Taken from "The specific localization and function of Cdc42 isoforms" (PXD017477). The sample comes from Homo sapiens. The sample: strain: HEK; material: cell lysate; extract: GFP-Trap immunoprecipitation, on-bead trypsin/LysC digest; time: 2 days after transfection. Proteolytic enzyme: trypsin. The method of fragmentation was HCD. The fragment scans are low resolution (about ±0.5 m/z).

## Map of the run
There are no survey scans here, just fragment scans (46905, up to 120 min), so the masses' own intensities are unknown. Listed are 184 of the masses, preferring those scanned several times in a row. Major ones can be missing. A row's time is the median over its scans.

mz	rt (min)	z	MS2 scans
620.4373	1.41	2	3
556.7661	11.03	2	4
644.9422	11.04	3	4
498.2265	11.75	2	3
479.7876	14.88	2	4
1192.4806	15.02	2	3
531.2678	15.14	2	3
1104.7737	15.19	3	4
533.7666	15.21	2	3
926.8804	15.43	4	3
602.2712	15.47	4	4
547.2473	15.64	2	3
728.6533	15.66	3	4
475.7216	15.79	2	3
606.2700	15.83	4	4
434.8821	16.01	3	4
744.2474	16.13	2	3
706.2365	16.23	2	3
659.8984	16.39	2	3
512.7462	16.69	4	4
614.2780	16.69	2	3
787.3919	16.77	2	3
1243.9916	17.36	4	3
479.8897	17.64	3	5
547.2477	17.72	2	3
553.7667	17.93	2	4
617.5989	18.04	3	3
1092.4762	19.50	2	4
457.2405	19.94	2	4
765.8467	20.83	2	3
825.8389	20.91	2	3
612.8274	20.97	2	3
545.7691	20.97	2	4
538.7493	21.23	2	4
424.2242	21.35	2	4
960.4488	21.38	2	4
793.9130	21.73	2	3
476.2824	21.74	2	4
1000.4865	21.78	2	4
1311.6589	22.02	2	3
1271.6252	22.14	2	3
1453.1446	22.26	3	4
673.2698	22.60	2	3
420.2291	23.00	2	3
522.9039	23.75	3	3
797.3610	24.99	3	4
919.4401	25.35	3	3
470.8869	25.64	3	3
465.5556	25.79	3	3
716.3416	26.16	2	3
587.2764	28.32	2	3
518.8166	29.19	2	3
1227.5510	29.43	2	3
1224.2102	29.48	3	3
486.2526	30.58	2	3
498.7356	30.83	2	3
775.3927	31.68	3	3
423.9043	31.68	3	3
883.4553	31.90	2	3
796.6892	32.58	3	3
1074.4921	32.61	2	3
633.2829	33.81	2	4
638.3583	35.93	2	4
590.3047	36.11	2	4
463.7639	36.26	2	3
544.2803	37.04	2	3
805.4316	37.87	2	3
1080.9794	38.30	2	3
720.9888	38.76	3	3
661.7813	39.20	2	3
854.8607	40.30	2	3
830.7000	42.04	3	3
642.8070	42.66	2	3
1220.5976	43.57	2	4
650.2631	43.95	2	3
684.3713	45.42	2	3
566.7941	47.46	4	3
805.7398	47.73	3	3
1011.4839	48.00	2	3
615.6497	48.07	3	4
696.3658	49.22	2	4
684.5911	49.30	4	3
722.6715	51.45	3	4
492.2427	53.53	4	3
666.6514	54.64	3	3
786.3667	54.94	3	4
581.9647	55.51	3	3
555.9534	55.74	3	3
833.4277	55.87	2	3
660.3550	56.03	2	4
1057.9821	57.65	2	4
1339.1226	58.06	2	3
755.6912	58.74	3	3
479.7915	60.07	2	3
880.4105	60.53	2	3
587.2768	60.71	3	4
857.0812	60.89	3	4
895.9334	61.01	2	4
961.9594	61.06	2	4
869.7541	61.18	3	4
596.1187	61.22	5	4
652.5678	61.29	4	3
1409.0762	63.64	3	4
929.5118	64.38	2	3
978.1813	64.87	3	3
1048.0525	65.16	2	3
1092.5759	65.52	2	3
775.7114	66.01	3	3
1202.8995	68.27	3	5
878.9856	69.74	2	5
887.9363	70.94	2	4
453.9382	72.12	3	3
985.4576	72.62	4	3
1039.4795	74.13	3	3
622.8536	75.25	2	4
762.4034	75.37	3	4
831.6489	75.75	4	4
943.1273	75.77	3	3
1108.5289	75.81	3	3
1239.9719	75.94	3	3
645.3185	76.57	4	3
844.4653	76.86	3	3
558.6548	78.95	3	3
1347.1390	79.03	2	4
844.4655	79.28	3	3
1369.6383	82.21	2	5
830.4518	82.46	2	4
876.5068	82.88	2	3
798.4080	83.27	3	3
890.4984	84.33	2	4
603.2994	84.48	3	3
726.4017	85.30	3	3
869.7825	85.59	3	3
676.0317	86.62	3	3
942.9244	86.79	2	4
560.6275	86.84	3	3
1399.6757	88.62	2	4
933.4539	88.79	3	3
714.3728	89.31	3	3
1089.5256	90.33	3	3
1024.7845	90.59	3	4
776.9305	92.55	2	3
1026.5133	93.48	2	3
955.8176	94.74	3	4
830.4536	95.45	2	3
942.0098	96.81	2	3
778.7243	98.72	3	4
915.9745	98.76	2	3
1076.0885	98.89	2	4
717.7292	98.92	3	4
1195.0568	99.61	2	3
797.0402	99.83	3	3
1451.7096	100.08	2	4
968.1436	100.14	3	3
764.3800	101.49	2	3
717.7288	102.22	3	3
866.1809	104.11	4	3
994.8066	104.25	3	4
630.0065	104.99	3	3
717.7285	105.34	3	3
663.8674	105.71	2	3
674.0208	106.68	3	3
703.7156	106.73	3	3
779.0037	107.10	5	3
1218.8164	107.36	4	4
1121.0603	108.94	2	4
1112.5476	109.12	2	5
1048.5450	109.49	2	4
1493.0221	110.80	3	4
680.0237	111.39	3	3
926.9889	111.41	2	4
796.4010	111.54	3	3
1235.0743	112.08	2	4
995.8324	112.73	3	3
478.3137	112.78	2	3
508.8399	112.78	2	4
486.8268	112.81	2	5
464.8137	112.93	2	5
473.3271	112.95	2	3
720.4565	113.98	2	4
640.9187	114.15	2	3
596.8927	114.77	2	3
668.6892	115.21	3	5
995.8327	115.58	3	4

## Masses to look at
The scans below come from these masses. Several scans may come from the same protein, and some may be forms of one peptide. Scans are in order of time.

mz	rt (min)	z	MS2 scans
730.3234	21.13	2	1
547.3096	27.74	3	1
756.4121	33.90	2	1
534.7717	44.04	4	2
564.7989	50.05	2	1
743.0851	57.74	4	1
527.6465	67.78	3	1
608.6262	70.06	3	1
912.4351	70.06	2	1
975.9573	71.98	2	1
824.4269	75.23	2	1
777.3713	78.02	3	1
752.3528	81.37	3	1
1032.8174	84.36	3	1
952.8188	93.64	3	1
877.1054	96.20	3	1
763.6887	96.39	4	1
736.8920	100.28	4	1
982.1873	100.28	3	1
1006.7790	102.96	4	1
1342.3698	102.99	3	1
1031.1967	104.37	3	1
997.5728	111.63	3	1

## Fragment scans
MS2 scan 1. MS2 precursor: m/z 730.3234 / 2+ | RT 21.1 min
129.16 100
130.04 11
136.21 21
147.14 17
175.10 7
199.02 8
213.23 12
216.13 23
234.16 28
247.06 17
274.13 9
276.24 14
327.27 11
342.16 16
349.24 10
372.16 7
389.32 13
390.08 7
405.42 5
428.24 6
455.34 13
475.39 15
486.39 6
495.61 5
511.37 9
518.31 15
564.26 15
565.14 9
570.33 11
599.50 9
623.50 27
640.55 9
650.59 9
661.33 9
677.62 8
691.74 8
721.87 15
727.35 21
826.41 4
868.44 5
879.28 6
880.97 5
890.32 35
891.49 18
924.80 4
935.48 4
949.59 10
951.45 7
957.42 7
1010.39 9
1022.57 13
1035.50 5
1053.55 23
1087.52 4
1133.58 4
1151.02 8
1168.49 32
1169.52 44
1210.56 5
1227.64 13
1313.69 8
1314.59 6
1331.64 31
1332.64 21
Sequence: KYDYYYNTDSK [very high]
Identified fragments:
ion	m/z
y1-H2O	129.16
imm(Y)	136.21
y1	147.14
y2-H2O	216.13
y2	234.16
b2-H2O	274.13
y3	349.24
b3-H2O	389.32
y8-H2O(2+)	518.31
y5	564.26
b4	570.33
y6	727.35
a6	868.44
b6-NH3	879.28
y7	890.32
y7 iso1	891.49
b7	1010.39
y8-H2O	1035.50
y8	1053.55
y9	1168.49
y10	1331.64
y10 iso1	1332.64

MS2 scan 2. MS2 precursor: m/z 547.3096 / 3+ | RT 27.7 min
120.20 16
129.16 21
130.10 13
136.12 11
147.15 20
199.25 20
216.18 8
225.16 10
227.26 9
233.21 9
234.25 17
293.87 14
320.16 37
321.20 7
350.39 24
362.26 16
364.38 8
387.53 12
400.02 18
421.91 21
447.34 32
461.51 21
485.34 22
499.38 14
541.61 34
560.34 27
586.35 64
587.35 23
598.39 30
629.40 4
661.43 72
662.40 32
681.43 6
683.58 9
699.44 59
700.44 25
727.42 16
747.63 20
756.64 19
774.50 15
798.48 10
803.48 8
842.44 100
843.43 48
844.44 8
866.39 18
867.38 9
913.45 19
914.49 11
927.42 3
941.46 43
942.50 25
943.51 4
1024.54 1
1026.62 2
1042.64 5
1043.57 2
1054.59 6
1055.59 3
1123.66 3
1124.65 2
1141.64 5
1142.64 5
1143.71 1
Sequence: NRITLEDVISHSKK [very high]
Identified fragments:
ion	m/z
y1-H2O	129.16
b2(2+)	136.12
y1	147.15
y5(2+)	293.87
y6(2+)	350.39
y3	362.26
b6(2+)	364.38
y7(2+)	400.02
b7(2+)	421.91
b4	485.34
y4	499.38
precursor-H2O(3+)	541.61
y5	586.35
y5 iso1	587.35
b5	598.39
y6-H2O	681.43
b12(2+)	683.58
y6	699.44
y6 iso1	700.44
b6	727.42
b13(2+)	747.63
y7	798.48
b7	842.44
b7 iso1	843.43
y8	913.45
y8 iso1	914.49
b8	941.46
b8 iso1	942.50
y9-H2O	1024.54
y9	1042.64
y9 iso1	1043.57
b9	1054.59
b9 iso1	1055.59
b10-H2O	1123.66
b10	1141.64

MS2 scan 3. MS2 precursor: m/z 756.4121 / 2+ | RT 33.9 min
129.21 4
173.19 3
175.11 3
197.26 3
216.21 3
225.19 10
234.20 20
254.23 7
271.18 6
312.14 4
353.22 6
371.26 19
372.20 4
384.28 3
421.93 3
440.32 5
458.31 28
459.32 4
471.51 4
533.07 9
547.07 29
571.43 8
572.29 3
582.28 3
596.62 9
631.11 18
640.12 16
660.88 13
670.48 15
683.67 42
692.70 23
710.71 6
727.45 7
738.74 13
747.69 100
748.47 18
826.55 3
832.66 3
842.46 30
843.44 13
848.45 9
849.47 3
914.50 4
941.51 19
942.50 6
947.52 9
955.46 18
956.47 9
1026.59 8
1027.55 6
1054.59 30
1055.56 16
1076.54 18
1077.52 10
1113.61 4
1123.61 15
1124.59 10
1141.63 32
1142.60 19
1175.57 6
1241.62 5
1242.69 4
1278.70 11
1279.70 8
Against scan 2, this peptide measures about 128.10 Da lighter. Recurring here: that scan's b6, b7, b8, b9, b10 and b12(2+). Moved by the same mass: that scan's y3 to 234.20 (y2 here), y4 to 371.26 (y3 here), y5 to 458.31 (y4 here), y6 to 571.43 (y5 here), y7 to 670.48 (y6 here).
Sequence: NRITLEDVISHSK [very high]
Identified fragments:
ion	m/z
y1-H2O	129.21
y2-H2O	216.21
y2	234.20
b2-NH3	254.23
b2	271.18
y3-H2O	353.22
y3	371.26
y3 iso1	372.20
b3	384.28
y4-H2O	440.32
y4	458.31
y4 iso1	459.32
y5	571.43
y5 iso1	572.29
b11(2+)	640.12
y6	670.48
b12(2+)	683.67
b6	727.45
precursor-H2O(2+)	747.69
b7	842.46
b7 iso1	843.44
y8	914.50
b8	941.51
b8 iso1	942.50
a9	1026.59
b9	1054.59
b9 iso1	1055.56
a10	1113.61
b10-H2O	1123.61
b10	1141.63
b10 iso1	1142.60
y11	1241.62
y11 iso1	1242.69
b11	1278.70
b11 iso1	1279.70

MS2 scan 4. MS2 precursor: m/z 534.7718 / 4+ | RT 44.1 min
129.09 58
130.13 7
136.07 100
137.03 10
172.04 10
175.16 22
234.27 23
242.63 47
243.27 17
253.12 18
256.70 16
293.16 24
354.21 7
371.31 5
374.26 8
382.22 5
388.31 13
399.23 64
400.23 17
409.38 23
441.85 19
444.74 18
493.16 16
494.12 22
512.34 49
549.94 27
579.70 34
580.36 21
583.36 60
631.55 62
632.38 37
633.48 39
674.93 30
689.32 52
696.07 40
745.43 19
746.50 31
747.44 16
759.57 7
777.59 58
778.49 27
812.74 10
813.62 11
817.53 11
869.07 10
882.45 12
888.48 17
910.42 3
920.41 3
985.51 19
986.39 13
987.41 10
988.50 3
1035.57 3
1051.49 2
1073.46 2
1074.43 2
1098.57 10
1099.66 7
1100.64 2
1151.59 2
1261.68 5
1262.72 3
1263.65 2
Sequence: RQNIAYEYLCHLEEAKR [high]
Identified fragments:
ion	m/z
a1	129.09
imm(Y)	136.07
y1	175.16
b4(2+)	256.70
a3	371.31
y3	374.26
b3-NH3	382.22
b3	399.23
b3 iso1	400.23
y7(2+)	441.85
y8(2+)	493.16
b4	512.34
y9(2+)	549.94
y14(3+)	580.36
b5	583.36
y10(2+)	631.55
y5	632.38
y11(2+)	696.07
y6	745.43
b6	746.50
b6 iso1	747.44
y12(2+)	777.59
y13(2+)	812.74
b13(2+)	817.53
y8	985.51
y8 iso1	986.39
y9	1098.57
y9 iso1	1099.66
b9	1151.59
y10	1261.68
y10 iso1	1262.72

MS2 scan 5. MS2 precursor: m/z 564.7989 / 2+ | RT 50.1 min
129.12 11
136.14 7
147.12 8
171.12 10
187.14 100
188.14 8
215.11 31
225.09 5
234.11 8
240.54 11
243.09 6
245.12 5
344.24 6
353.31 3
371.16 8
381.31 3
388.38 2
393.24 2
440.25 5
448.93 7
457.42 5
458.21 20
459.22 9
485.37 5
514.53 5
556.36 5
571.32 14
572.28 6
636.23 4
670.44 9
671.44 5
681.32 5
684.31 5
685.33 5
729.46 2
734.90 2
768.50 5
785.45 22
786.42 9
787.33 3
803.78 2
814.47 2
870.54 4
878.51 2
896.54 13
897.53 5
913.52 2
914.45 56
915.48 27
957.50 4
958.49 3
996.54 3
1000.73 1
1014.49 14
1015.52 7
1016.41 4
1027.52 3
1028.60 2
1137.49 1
Against scan 3, this peptide measures about 383.23 Da lighter. Recurring here: scan 3's y2, y3, y4, y5, y6 and y8. Shifted by that mass: scan 3's b6 to 344.24 (b3 here), b7 to 459.22 (b4 here).
Sequence: TLEDVISHSK [very high]
Identified fragments:
ion	m/z
y1-H2O	129.12
y1	147.12
a2	187.14
b2	215.11
y2	234.11
b3	344.24
y3	371.16
y7(2+)	393.24
y4-H2O	440.25
y4	458.21
b4	459.22
y5	571.32
y5 iso1	572.28
y6	670.44
y7	785.45
y7 iso1	786.42
y8-H2O	896.54
y8	914.45
y8 iso1	915.48
y9	1027.52
y9 iso1	1028.60

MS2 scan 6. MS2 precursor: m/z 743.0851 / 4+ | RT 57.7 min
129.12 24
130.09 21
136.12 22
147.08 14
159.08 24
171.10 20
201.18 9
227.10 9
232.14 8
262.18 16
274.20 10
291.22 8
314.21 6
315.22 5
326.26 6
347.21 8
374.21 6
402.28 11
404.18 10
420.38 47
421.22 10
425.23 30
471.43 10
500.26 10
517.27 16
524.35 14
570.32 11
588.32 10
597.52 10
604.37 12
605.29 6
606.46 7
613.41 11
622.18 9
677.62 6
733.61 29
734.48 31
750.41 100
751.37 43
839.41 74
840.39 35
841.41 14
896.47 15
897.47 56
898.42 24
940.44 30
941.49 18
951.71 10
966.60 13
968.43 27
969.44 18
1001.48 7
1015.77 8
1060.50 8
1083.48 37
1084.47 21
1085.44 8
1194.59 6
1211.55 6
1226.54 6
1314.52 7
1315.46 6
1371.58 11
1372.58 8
Sequence: KYDYYYNTDSKESSWVTPESCLYK [high]
Identified fragments:
ion	m/z
y1-H2O	129.12
imm(Y)	136.12
y1	147.08
imm(W)	159.08
b2-H2O	274.20
y7(2+)	420.38
b12(3+)	524.35
b4	570.32
y5 or y10(2+)	613.41
b16(3+)	677.62
y7	839.41
y7 iso1	840.39
b6	896.47
y8	940.44
y8 iso1	941.49
b16(2+)	1015.77
a8	1083.48
b9	1226.54

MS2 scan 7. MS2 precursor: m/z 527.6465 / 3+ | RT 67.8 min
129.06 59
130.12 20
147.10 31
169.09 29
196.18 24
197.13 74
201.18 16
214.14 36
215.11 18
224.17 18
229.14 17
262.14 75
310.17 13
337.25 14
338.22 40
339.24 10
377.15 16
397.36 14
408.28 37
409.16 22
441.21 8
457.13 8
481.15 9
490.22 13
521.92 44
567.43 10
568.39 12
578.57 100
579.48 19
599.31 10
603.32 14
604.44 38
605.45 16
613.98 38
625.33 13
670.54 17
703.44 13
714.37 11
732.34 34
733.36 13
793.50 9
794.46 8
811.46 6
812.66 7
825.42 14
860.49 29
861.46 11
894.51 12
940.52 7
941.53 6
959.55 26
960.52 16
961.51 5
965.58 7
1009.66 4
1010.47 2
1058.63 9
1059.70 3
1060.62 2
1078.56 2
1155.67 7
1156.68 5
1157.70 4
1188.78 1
Sequence: QLLAPVVKEIIDDK [very high]
Identified fragments:
ion	m/z
y1-H2O	129.06
y1	147.10
a2	214.14
b2-H2O	224.17
y2	262.14
b3-H2O	337.25
b3-NH3	338.22
y3	377.15
b4-H2O	408.28
y4	490.22
precursor-H2O(3+)	521.92
y10(2+)	578.57
y5	603.32
b6-H2O	604.44
b6-H2O iso1	605.45
y11(2+)	613.98
y12(2+)	670.54
b7-H2O	703.44
y6-H2O	714.37
y6	732.34
y6 iso1	733.36
y7	860.49
y7 iso1	861.46
y8	959.55
y8 iso1	960.52
y9	1058.63
y9 iso1	1059.70
y10	1155.67
y10 iso1	1156.68

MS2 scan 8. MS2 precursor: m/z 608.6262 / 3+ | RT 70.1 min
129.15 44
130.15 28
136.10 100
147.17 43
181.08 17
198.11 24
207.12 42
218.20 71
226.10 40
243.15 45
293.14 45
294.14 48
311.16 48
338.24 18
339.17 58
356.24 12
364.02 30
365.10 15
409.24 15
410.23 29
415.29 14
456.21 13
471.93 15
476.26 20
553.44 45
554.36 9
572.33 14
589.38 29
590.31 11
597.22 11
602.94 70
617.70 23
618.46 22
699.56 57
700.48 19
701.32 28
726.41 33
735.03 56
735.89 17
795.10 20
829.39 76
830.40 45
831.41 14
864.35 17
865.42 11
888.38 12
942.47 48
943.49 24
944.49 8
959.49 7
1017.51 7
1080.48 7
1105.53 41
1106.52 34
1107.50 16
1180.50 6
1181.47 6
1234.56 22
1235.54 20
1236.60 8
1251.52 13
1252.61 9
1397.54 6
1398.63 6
Sequence: QNIAYEYLCHLEEAK [high]
Identified fragments:
ion	m/z
y1-H2O	129.15
imm(Y)	136.10
y1	147.17
y2	218.20
b2-NH3	226.10
b2	243.15
b3-H2O	338.24
b3-NH3	339.17
b3	356.24
y6(2+)	364.02
b4-H2O	409.24
b4-NH3	410.23
y7(2+)	415.29
y8(2+)	471.93
y4	476.26
y9(2+)	553.44
b5-H2O or y5-NH3	572.33
y5	589.38
precursor-H2O(3+)	602.94
y10(2+)	617.70
y11(2+)	699.56
b6-H2O	701.32
y6	726.41
y12(2+)	735.03
b13-H2O(2+)	795.10
y7	829.39
y7 iso1	830.40
y8	942.47
y8 iso1	943.49
b9-H2O	1080.48
y9	1105.53
y9 iso1	1106.52
y10	1234.56
y11	1397.54
y11 iso1	1398.63

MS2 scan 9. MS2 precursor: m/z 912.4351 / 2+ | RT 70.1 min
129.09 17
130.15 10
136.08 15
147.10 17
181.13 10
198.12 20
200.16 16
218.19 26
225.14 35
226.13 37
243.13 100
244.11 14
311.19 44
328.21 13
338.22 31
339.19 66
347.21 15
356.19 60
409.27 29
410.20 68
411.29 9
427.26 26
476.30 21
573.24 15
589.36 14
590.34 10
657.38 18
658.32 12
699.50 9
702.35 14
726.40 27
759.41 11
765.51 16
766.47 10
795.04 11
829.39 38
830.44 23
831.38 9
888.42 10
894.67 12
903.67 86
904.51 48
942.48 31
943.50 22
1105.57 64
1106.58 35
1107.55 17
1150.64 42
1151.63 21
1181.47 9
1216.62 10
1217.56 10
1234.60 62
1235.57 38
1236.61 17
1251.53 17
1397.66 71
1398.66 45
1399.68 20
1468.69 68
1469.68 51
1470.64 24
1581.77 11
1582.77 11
Same neutral mass as scan 8, in a different charge state and at about the same time. The peaks in common include that scan's y5, y6, y7, y8, y9, y10, y11 and y11(2+).
Sequence: QNIAYEYLCHLEEAK [high]
Identified fragments:
ion	m/z
y1-H2O	129.09
imm(Y)	136.08
y1	147.10
y2-H2O	200.16
y2	218.19
b2-H2O	225.14
b2-NH3	226.13
b2	243.13
a3	328.21
b3-H2O	338.22
b3-NH3	339.19
y3	347.21
b3	356.19
b4-H2O	409.27
b4-NH3	410.20
b4-NH3 iso1	411.29
b4	427.26
y4	476.30
b5-NH3	573.24
y5	589.36
b5	590.34
y11(2+)	699.50
b6-NH3	702.35
y6	726.40
y7	829.39
y7 iso1	830.44
precursor-H2O(2+)	903.67
y8	942.48
y8 iso1	943.50
y9	1105.57
y9 iso1	1106.58
y10-H2O	1216.62
y10	1234.60
y11	1397.66
y11 iso1	1398.66
y12	1468.69
y12 iso1	1469.68
y13	1581.77
y13 iso1	1582.77

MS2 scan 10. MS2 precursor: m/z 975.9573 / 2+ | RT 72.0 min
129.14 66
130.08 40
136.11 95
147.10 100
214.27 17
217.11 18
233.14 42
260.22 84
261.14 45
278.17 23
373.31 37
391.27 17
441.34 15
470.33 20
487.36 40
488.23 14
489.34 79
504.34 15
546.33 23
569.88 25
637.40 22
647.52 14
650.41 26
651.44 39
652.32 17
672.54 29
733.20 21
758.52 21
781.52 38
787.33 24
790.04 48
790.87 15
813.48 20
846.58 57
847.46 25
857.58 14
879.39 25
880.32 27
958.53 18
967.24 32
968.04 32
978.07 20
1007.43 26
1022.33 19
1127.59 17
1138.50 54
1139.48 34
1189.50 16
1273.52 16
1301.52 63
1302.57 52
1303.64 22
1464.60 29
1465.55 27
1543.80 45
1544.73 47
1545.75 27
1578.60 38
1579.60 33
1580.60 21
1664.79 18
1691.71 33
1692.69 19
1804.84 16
Sequence: LFECDRDQMYYNLLK [high]
Identified fragments:
ion	m/z
y1-H2O	129.14
imm(Y)	136.11
y1	147.10
a2	233.14
y2	260.22
y3	373.31
y4-NH3	470.33
y4	487.36
y4 iso1	488.23
b8(2+)	504.34
b9(2+)	569.88
y5	650.41
b10(2+)	651.44
y10(2+)	672.54
y12(2+)	781.52
b12(2+)	790.04
y6	813.48
b7	879.39
precursor-H2O(2+)	967.24
b8	1007.43
b9	1138.50
b9 iso1	1139.48
a10	1273.52
b10	1301.52
b10 iso1	1302.57
b11	1464.60
b11 iso1	1465.55
b12	1578.60
b12 iso1	1579.60
b13	1691.71
b13 iso1	1692.69
b14	1804.84

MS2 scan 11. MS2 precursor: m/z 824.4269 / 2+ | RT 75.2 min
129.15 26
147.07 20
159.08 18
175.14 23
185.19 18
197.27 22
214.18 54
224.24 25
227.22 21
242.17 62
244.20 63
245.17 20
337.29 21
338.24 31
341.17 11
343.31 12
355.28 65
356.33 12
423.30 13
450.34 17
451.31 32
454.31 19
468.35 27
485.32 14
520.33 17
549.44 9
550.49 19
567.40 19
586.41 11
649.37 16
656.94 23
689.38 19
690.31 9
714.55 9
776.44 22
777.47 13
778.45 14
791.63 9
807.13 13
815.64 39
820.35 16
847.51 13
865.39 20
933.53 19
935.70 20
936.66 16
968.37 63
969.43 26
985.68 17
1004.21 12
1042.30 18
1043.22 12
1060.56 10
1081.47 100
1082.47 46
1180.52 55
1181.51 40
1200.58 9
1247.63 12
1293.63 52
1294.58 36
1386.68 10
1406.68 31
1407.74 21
Sequence: QLILVLCSEENMQK [high]
Identified fragments:
ion	m/z
y1-H2O	129.15
y1	147.07
a2	214.18
b2-H2O	224.24
b2	242.17
b3-H2O	337.29
b3-NH3	338.24
b3	355.28
b3 iso1	356.33
b4-H2O	450.34
b4-NH3	451.31
b4	468.35
y4	520.33
b5-H2O	549.44
b5-NH3	550.49
b5	567.40
y5	649.37
y6	778.45
precursor-H2O(2+)	815.64
y7	865.39
y8	968.37
y8 iso1	969.43
y9	1081.47
y9 iso1	1082.47
y10	1180.52
y10 iso1	1181.51
y11	1293.63
y11 iso1	1294.58
y12	1406.68
y12 iso1	1407.74

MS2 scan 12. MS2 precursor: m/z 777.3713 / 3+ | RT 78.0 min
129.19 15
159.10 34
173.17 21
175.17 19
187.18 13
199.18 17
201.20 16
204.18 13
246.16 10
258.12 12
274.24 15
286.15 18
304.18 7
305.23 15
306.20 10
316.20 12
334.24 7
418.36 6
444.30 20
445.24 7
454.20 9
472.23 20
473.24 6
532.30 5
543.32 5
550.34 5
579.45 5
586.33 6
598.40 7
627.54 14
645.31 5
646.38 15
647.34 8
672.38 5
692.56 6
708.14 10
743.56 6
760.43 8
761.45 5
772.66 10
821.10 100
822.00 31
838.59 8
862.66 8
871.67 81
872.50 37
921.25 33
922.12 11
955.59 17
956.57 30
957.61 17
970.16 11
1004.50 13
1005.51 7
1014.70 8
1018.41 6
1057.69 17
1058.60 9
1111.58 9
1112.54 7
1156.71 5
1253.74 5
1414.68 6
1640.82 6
Sequence: ESSWVTPESCLYKESWLTGK [high]
Identified fragments:
ion	m/z
y1-H2O	129.19
imm(W)	159.10
y2-NH3	187.18
b2-H2O	199.18
y2	204.18
b3-H2O	286.15
b3	304.18
y3	305.23
y4	418.36
b4-H2O or y12(3+)	472.23
y5-H2O	586.33
b6-H2O	672.38
y12(2+)	708.14
y13(2+)	772.66
y14(2+)	821.10
y15-H2O(2+)	862.66
y15(2+)	871.67
y16(2+)	921.25
b17-H2O(2+)	1004.50
y18(2+)	1057.69
y9	1111.58
y9 iso1	1112.54
y12	1414.68
y14	1640.82

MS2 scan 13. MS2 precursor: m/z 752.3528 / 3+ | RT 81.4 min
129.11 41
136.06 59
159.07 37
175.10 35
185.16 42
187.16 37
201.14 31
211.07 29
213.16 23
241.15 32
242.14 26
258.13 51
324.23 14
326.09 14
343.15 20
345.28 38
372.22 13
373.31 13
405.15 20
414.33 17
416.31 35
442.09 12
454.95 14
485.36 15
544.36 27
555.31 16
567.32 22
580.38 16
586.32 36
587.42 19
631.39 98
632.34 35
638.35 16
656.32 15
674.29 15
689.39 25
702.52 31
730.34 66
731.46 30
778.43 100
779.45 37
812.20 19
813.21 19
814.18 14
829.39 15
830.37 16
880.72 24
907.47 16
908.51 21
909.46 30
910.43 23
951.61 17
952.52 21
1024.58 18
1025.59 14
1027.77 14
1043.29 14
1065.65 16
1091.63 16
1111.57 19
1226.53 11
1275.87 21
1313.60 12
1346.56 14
Sequence: AILQENGCLSDSDMFSQAGLR [high]
Identified fragments:
ion	m/z
y1	175.10
b2	185.16
y3	345.28
y4	416.31
y5	544.36
b5	555.31
y6	631.39
y6 iso1	632.34
b13(2+)	674.29
b14-H2O(2+)	730.34
y7	778.43
y7 iso1	779.45
b15(2+)	813.21
b8	829.39
y8	909.46
y8 iso1	910.43
y9	1024.58
y9 iso1	1025.59
y10	1111.57
y11	1226.53
y12	1313.60
b13	1346.56

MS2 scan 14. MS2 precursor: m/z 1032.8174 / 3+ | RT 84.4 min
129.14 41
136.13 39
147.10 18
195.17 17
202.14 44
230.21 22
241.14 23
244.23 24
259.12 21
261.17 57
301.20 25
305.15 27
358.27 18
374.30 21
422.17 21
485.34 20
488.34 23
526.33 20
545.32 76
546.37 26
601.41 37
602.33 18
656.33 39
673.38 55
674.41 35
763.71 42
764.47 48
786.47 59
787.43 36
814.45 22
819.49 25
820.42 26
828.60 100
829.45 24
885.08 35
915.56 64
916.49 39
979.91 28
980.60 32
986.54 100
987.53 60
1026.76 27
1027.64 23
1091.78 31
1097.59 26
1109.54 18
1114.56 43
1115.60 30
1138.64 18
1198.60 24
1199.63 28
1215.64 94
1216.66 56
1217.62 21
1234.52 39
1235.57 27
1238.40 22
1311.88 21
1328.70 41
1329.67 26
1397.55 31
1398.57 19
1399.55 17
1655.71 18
Sequence: NSCISEEERDAYEELLTQAEIQGNINK [high]
Identified fragments:
ion	m/z
y1-H2O	129.14
imm(Y)	136.13
y1	147.10
b2	202.14
y2-NH3 or b5-H2O(2+)	244.23
y2	261.17
b3	305.15
y3	374.30
y4	488.34
y5	545.32
y5 iso1	546.37
y6-NH3	656.33
y6	673.38
b13(2+)	763.71
y7	786.47
y7 iso1	787.43
b14-H2O(2+)	819.49
b14(2+)	828.60
b15(2+)	885.08
y8	915.56
y8 iso1	916.49
y9	986.54
y9 iso1	987.53
precursor-H2O(3+)	1026.76
b19(2+)	1091.78
y10-NH3	1097.59
y10	1114.56
y10 iso1	1115.60
y11-NH3	1198.60
y11	1215.64
y11 iso1	1216.66
b11	1234.52
b11 iso1	1235.57
y12	1328.70
y12 iso1	1329.67
b12	1397.55
b12 iso1	1398.57
b14	1655.71

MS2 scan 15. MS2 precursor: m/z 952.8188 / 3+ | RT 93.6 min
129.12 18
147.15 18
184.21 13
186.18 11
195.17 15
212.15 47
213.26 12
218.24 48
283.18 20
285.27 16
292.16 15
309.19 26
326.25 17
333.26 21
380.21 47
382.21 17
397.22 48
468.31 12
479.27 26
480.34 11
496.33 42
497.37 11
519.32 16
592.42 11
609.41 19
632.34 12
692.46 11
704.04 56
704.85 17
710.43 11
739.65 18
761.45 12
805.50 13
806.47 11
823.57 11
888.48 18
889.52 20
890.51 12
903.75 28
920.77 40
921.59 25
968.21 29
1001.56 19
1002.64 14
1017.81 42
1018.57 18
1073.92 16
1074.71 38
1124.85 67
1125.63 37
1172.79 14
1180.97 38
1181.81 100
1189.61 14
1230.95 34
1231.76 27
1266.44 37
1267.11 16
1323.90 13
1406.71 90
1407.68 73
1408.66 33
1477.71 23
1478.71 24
Sequence: NPNAVLTLVDDNLAPEYQKELWDAK [very high]
Identified fragments:
ion	m/z
y1-H2O	129.12
y1	147.15
a2	184.21
b2-NH3	195.17
b2	212.15
y2	218.24
b3-NH3	309.19
b3	326.25
y3	333.26
b4-NH3	380.21
b4	397.22
a5	468.31
b5-NH3	479.27
b5-NH3 iso1	480.34
b5	496.33
b5 iso1	497.37
y4	519.32
b6-NH3	592.42
b6	609.41
y5	632.34
b7-H2O	692.46
y11(2+)	704.04
b7	710.43
y12(2+)	739.65
y6	761.45
b8-H2O	805.50
b8	823.57
y7	889.52
y7 iso1	890.51
b17(2+)	920.77
y16(2+)	968.21
y17(2+)	1017.81
y18(2+)	1073.92
y19(2+)	1124.85
y20(2+)	1180.97
y21(2+)	1230.95
y22(2+)	1266.44
y11	1406.71
y11 iso1	1407.68
y12	1477.71
y12 iso1	1478.71

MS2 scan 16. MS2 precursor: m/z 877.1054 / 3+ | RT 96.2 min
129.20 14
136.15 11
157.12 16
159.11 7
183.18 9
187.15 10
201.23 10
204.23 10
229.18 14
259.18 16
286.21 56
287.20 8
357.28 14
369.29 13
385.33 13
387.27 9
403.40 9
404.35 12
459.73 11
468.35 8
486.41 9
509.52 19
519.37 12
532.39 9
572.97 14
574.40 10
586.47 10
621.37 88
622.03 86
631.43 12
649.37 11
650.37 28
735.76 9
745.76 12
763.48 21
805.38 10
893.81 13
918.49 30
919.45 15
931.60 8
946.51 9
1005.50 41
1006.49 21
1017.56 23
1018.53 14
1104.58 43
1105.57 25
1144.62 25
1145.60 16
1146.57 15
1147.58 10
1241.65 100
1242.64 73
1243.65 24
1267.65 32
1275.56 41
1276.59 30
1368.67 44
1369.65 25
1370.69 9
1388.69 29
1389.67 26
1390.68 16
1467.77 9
Sequence: RWMEVCLVEELPPTTELEEGLR [high]
Identified fragments:
ion	m/z
a1	129.20
y1-H2O	157.12
imm(W)	159.11
b6(2+)	403.40
b7(2+)	459.73
b8(2+)	509.52
y10(2+)	572.97
y11(2+)	621.37
b6	805.38
b7	918.49
b7 iso1	919.45
y8	946.51
b8	1017.56
b8 iso1	1018.53
y10	1144.62
y10 iso1	1145.60
y11	1241.65
y11 iso1	1242.64
b10	1275.56
b10 iso1	1276.59
b11	1388.69
b11 iso1	1389.67
b12-H2O	1467.77

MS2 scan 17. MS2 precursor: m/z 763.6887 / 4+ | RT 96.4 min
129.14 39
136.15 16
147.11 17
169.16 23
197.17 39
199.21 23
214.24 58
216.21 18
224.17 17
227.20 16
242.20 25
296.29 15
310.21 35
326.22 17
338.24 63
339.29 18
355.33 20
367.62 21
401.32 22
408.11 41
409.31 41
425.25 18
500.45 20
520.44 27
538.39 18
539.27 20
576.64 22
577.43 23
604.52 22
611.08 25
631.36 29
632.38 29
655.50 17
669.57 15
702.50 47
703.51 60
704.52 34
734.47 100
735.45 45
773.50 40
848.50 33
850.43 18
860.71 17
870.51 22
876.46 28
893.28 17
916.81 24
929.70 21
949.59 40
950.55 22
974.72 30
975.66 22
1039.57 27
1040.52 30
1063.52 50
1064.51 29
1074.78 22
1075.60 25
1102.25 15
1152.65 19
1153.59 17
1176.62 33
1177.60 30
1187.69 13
Sequence: QLLAPVVKEIIDDKSLIINTNPVEVYK [very high]
Identified fragments:
ion	m/z
y1-H2O	129.14
imm(Y)	136.15
y1	147.11
a2	214.24
b2-H2O	224.17
b2	242.20
y2	310.21
b3-NH3	338.24
b3	355.33
y3	409.31
y4	538.39
b6-H2O	604.52
b7-H2O	703.51
b7-H2O iso1	704.52
y6	734.47
y6 iso1	735.45
y7	848.50
b17-H2O(2+)	929.70
y8	949.59
y8 iso1	950.55
y9	1063.52
y9 iso1	1064.51
b10-NH3	1074.78
y19(2+)	1102.25
y10	1176.62
y10 iso1	1177.60

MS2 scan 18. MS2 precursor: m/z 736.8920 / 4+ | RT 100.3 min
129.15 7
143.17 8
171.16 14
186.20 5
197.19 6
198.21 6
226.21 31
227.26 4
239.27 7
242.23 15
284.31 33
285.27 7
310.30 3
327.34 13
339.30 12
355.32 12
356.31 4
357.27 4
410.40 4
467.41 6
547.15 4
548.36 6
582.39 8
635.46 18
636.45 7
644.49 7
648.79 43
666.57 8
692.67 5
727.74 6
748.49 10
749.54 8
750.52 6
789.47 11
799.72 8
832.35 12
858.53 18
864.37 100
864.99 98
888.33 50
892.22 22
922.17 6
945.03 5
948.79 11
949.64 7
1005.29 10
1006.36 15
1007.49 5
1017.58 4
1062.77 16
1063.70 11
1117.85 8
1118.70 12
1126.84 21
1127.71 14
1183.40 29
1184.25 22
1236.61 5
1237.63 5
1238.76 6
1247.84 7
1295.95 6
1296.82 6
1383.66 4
Sequence: LGIAPQIQDLLGKVDFTEEEISNMRK [very high]
Identified fragments:
ion	m/z
y1-H2O	129.15
a2	143.17
b2	171.16
b3	284.31
a4	327.34
b4	355.32
b4 iso1	356.31
y4	548.36
y5	635.46
y5 iso1	636.45
y6	748.49
y20(3+)	789.47
y13(2+)	799.72
y22-H2O(3+) or y22-NH3(3+)	858.53
y22(3+)	864.37
y15(2+)	892.22
y16(2+)	948.79
y17(2+)	1005.29
y18(2+)	1062.77
y19(2+)	1126.84
y20(2+)	1183.40
y10	1236.61
y22(2+)	1295.95
y11	1383.66

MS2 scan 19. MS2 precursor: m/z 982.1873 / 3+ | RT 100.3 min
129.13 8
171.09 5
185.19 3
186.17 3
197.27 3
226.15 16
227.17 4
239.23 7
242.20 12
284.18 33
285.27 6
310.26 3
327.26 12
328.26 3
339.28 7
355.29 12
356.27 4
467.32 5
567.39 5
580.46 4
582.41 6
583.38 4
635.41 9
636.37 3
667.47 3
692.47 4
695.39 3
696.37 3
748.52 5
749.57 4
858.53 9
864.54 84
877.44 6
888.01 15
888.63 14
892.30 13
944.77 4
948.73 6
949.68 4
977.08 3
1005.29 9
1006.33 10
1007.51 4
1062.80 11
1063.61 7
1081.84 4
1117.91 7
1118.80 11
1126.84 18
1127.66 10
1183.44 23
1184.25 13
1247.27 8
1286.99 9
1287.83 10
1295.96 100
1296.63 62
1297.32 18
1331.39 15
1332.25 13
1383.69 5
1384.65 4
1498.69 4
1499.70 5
Same neutral mass as scan 18, at another charge and at about the same time. Shared peaks include scan 18's y15(2+), y16(2+), y17(2+), y18(2+), y19(2+), y20(2+), y22(2+) and y22(3+).
Sequence: LGIAPQIQDLLGKVDFTEEEISNMRK [very high]
Identified fragments:
ion	m/z
y1-H2O	129.13
b2	171.09
b3	284.18
a4	327.26
b4	355.29
b6	580.46
y5	635.41
y5 iso1	636.37
y11(2+)	692.47
y6	748.52
y22(3+)	864.54
y7	877.44
y23(3+)	888.01
y15(2+)	892.30
y25(3+)	944.77
y16(2+)	948.73
y17(2+)	1005.29
y8	1006.33
y8 iso1	1007.51
y18(2+)	1062.80
y19(2+)	1126.84
y20(2+)	1183.44
y22-H2O(2+) or y22-NH3(2+)	1286.99
y22(2+)	1295.96
y23(2+)	1331.39
y11	1383.69
y11 iso1	1384.65
y12	1498.69
y12 iso1	1499.70

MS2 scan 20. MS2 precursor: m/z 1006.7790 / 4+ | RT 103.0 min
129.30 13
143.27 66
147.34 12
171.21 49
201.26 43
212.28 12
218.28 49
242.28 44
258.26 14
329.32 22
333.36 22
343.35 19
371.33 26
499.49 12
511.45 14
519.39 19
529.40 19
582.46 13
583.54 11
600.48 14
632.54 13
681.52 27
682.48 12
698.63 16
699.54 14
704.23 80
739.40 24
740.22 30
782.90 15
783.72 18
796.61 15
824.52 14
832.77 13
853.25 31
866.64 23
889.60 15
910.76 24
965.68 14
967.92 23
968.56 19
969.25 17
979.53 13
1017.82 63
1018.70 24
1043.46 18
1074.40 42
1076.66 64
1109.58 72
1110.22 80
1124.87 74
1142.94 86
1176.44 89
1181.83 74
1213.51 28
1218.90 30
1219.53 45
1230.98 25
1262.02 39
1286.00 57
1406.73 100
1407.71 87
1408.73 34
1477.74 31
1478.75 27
Against scan 15, the neutral mass is about 1167.65 Da heavier. Recurring here: scan 15's y7, y11, y11(2+), y12, y12(2+), y18(2+), y19(2+) and y21(2+).
Sequence: GIAEQTVVTLRNPNAVLTLVDDNLAPEYQKELWDAK [very high]
Identified fragments:
ion	m/z
a2	143.27
y1	147.34
b2	171.21
y2-NH3	201.26
y2	218.28
b3	242.28
y3	333.36
b4	371.33
b5	499.49
y4	519.39
b6-H2O	582.46
b6	600.48
y5	632.54
b7-H2O or b13-H2O(2+)	681.52
y11(2+)	704.23
y12(2+)	739.40
b16(2+)	832.77
y14(2+)	853.25
y7	889.60
y15(2+)	910.76
y8 or y17(2+)	1017.82
y18(2+)	1074.40
y28(3+)	1076.66
y29(3+)	1109.58
y19(2+)	1124.87
y31(3+)	1176.44
y32(3+)	1218.90
y21(2+)	1230.98
y33(3+)	1262.02
y11	1406.73
y11 iso1	1407.71
y12	1477.74
y12 iso1	1478.75

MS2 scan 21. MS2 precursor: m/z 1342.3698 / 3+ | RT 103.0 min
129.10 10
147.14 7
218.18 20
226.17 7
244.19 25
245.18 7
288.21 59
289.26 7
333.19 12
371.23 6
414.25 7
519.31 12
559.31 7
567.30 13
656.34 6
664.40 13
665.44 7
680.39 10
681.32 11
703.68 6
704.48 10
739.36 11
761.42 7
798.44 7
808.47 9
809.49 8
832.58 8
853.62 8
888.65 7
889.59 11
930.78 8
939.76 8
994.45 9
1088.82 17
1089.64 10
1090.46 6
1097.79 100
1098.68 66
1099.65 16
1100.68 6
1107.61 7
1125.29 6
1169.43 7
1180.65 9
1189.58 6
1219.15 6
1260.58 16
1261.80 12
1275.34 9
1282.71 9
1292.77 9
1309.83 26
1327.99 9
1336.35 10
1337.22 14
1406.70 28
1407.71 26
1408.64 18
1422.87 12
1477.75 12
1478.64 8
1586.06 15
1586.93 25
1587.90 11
Relative to scan 20, the neutral mass is about 1.00 Da heavier. Shared peaks include that scan's y4, y7, y11, y12, y12(2+), y14(2+), y19(2+) and y32(3+).
Sequence: GIAEQTVVTLRNPNAVLTLVDDN[+0.9840]LAPEYQKELWDAK [low]; GIAEQTVVTLRNPNAVLTLVDDNLAPEYQKELWDAK with an M+1 precursor [very low]; GIAEQTVVTLRNPN[+0.9840]AVLTLVDDNLAPEYQKELWDAK [very low]
Identified fragments (first sequence):
ion	m/z
y1-H2O	129.10
y1	147.14
y2	218.18
y3	333.19
b4	371.23
y4	519.31
b7-H2O or b13-H2O(2+)	681.32
y12(2+)	739.36
y6	761.42
b8	798.44
b16(2+)	832.58
y14(2+)	853.62
y7	889.59
b18-H2O(2+)	930.78
b18(2+)	939.76
y19(2+)	1125.29
y9	1180.65
y32(3+)	1219.15
b12	1282.71
precursor-H2O(3+)	1336.35
y11	1406.70
y11 iso1	1407.71
y12	1477.75
y12 iso1	1478.64

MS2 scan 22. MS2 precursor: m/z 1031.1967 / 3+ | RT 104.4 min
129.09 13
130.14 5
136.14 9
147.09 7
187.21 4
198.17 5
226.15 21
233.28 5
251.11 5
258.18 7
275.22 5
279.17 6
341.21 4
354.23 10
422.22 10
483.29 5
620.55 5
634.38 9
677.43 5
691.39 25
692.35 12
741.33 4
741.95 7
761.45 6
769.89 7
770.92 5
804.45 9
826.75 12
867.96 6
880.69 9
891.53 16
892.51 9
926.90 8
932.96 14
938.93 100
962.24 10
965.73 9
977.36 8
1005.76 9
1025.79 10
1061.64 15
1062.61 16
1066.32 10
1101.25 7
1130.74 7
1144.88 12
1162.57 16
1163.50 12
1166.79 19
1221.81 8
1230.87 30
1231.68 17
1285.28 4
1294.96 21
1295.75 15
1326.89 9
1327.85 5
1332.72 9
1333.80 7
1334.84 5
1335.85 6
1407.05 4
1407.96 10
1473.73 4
Sequence: YDPQKEAELRTWIEGLTGLSIGPDFQK [very high]
Identified fragments:
ion	m/z
y1-H2O or y2-H2O(2+)	129.09
imm(Y)	136.14
y1	147.09
a2	251.11
y2-NH3	258.18
y2	275.22
b2	279.17
y3	422.22
y5	634.38
y6	691.39
y6 iso1	692.35
b6	761.45
y7	804.45
b14(2+)	880.69
y8	891.53
y8 iso1	892.51
y25(3+)	938.93
b16(2+)	965.73
y10	1061.64
y19(2+)	1066.32
b19(2+)	1101.25
y20(2+)	1130.74
b20(2+)	1144.88
y11	1162.57
y11 iso1	1163.50
y22-H2O(2+)	1221.81
y22(2+)	1230.87
y23(2+)	1294.96
b24-H2O(2+)	1326.89
y13	1332.72
y13 iso1	1333.80
b24(2+)	1335.85

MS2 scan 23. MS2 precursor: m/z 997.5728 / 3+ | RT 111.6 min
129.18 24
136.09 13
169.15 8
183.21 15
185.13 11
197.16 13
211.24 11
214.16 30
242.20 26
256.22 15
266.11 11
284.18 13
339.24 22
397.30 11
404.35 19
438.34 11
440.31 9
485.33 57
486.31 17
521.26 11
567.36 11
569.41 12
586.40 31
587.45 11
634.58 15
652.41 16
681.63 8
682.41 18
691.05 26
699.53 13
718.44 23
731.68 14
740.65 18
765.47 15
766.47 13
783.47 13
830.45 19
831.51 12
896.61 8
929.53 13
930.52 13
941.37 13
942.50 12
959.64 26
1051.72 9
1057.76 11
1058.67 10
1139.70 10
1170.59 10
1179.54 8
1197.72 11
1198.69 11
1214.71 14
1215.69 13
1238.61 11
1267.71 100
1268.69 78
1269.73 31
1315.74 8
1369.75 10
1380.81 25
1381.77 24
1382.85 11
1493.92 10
Sequence: QLPEKYSLPASPSVILPIQVMLTPLQK [very high]
Identified fragments:
ion	m/z
y1-H2O	129.18
imm(Y)	136.09
a2	214.16
b2	242.20
b3	339.24
a4	440.31
y4	485.33
y4 iso1	486.31
y5	586.40
y5 iso1	587.45
y11(2+)	634.58
y6-H2O	681.63
y6-NH3	682.41
b13-H2O(2+) or y12(2+)	691.05
y6	699.53
b14-H2O(2+)	740.65
y7	830.45
y7 iso1	831.51
y8	929.53
y9	1057.76
y9 iso1	1058.67
y10	1170.59
b11	1214.71
b11 iso1	1215.69
y11	1267.71
y11 iso1	1268.69
y12	1380.81
y12 iso1	1381.77
y13	1493.92

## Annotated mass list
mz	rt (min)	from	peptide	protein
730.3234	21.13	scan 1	KYDYYYNTDSK	IQGAP2
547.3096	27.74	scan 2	NRITLEDVISHSKK	IQGAP2
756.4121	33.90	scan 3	NRITLEDVISHSK	IQGAP2
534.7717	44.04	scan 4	RQNIAYEYLCHLEEAKR	IQGAP2
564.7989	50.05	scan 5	TLEDVISHSK	IQGAP2
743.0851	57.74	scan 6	KYDYYYNTDSKESSWVTPESCLYK	IQGAP2
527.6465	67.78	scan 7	QLLAPVVKEIIDDK	IQGAP2
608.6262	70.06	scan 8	QNIAYEYLCHLEEAK	IQGAP2
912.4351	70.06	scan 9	QNIAYEYLCHLEEAK	IQGAP2
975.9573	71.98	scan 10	LFECDRDQMYYNLLK	LRPPRC
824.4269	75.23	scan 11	QLILVLCSEENMQK	LRPPRC
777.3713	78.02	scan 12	ESSWVTPESCLYKESWLTGK	IQGAP2
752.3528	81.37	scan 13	AILQENGCLSDSDMFSQAGLR	LRPPRC
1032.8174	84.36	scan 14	NSCISEEERDAYEELLTQAEIQGNINK	IQGAP2
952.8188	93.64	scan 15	NPNAVLTLVDDNLAPEYQKELWDAK	IQGAP2
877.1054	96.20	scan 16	RWMEVCLVEELPPTTELEEGLR	IQGAP2
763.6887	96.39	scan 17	QLLAPVVKEIIDDKSLIINTNPVEVYK	IQGAP2
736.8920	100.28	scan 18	LGIAPQIQDLLGKVDFTEEEISNMRK	IQGAP2
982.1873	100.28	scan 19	LGIAPQIQDLLGKVDFTEEEISNMRK	IQGAP2
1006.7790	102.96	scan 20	GIAEQTVVTLRNPNAVLTLVDDNLAPEYQKELWDAK	IQGAP2
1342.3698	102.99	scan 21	GIAEQTVVTLRNPNAVLTLVDDN[+0.9840]LAPEYQKELWDAK (uncertain)	IQGAP2, if the peptide is right
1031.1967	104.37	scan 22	YDPQKEAELRTWIEGLTGLSIGPDFQK	CNN2
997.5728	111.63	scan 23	QLPEKYSLPASPSVILPIQVMLTPLQK	RINT1

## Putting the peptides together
- Scans 1, 2, 3, 4, 5, 6, 7, 8, 9, 12, 14, 15, 16, 17, 18, 19 and 20: 15 peptides of Ras GTPase-activating-like protein IQGAP2 (IQGAP2, Q13576). These scans cover residues 33-70, 159-184, 228-263, 274-300, 608-638, 838-851 and 983-1009 of its 1575 residues. Scan 21 may belong here too.
- Scans 10, 11 and 13: 3 peptides of Leucine-rich PPR motif-containing protein, mitochondrial (LRPPRC, P42704). These scans cover residues 493-513, 684-697 and 949-963 of its 1394 residues.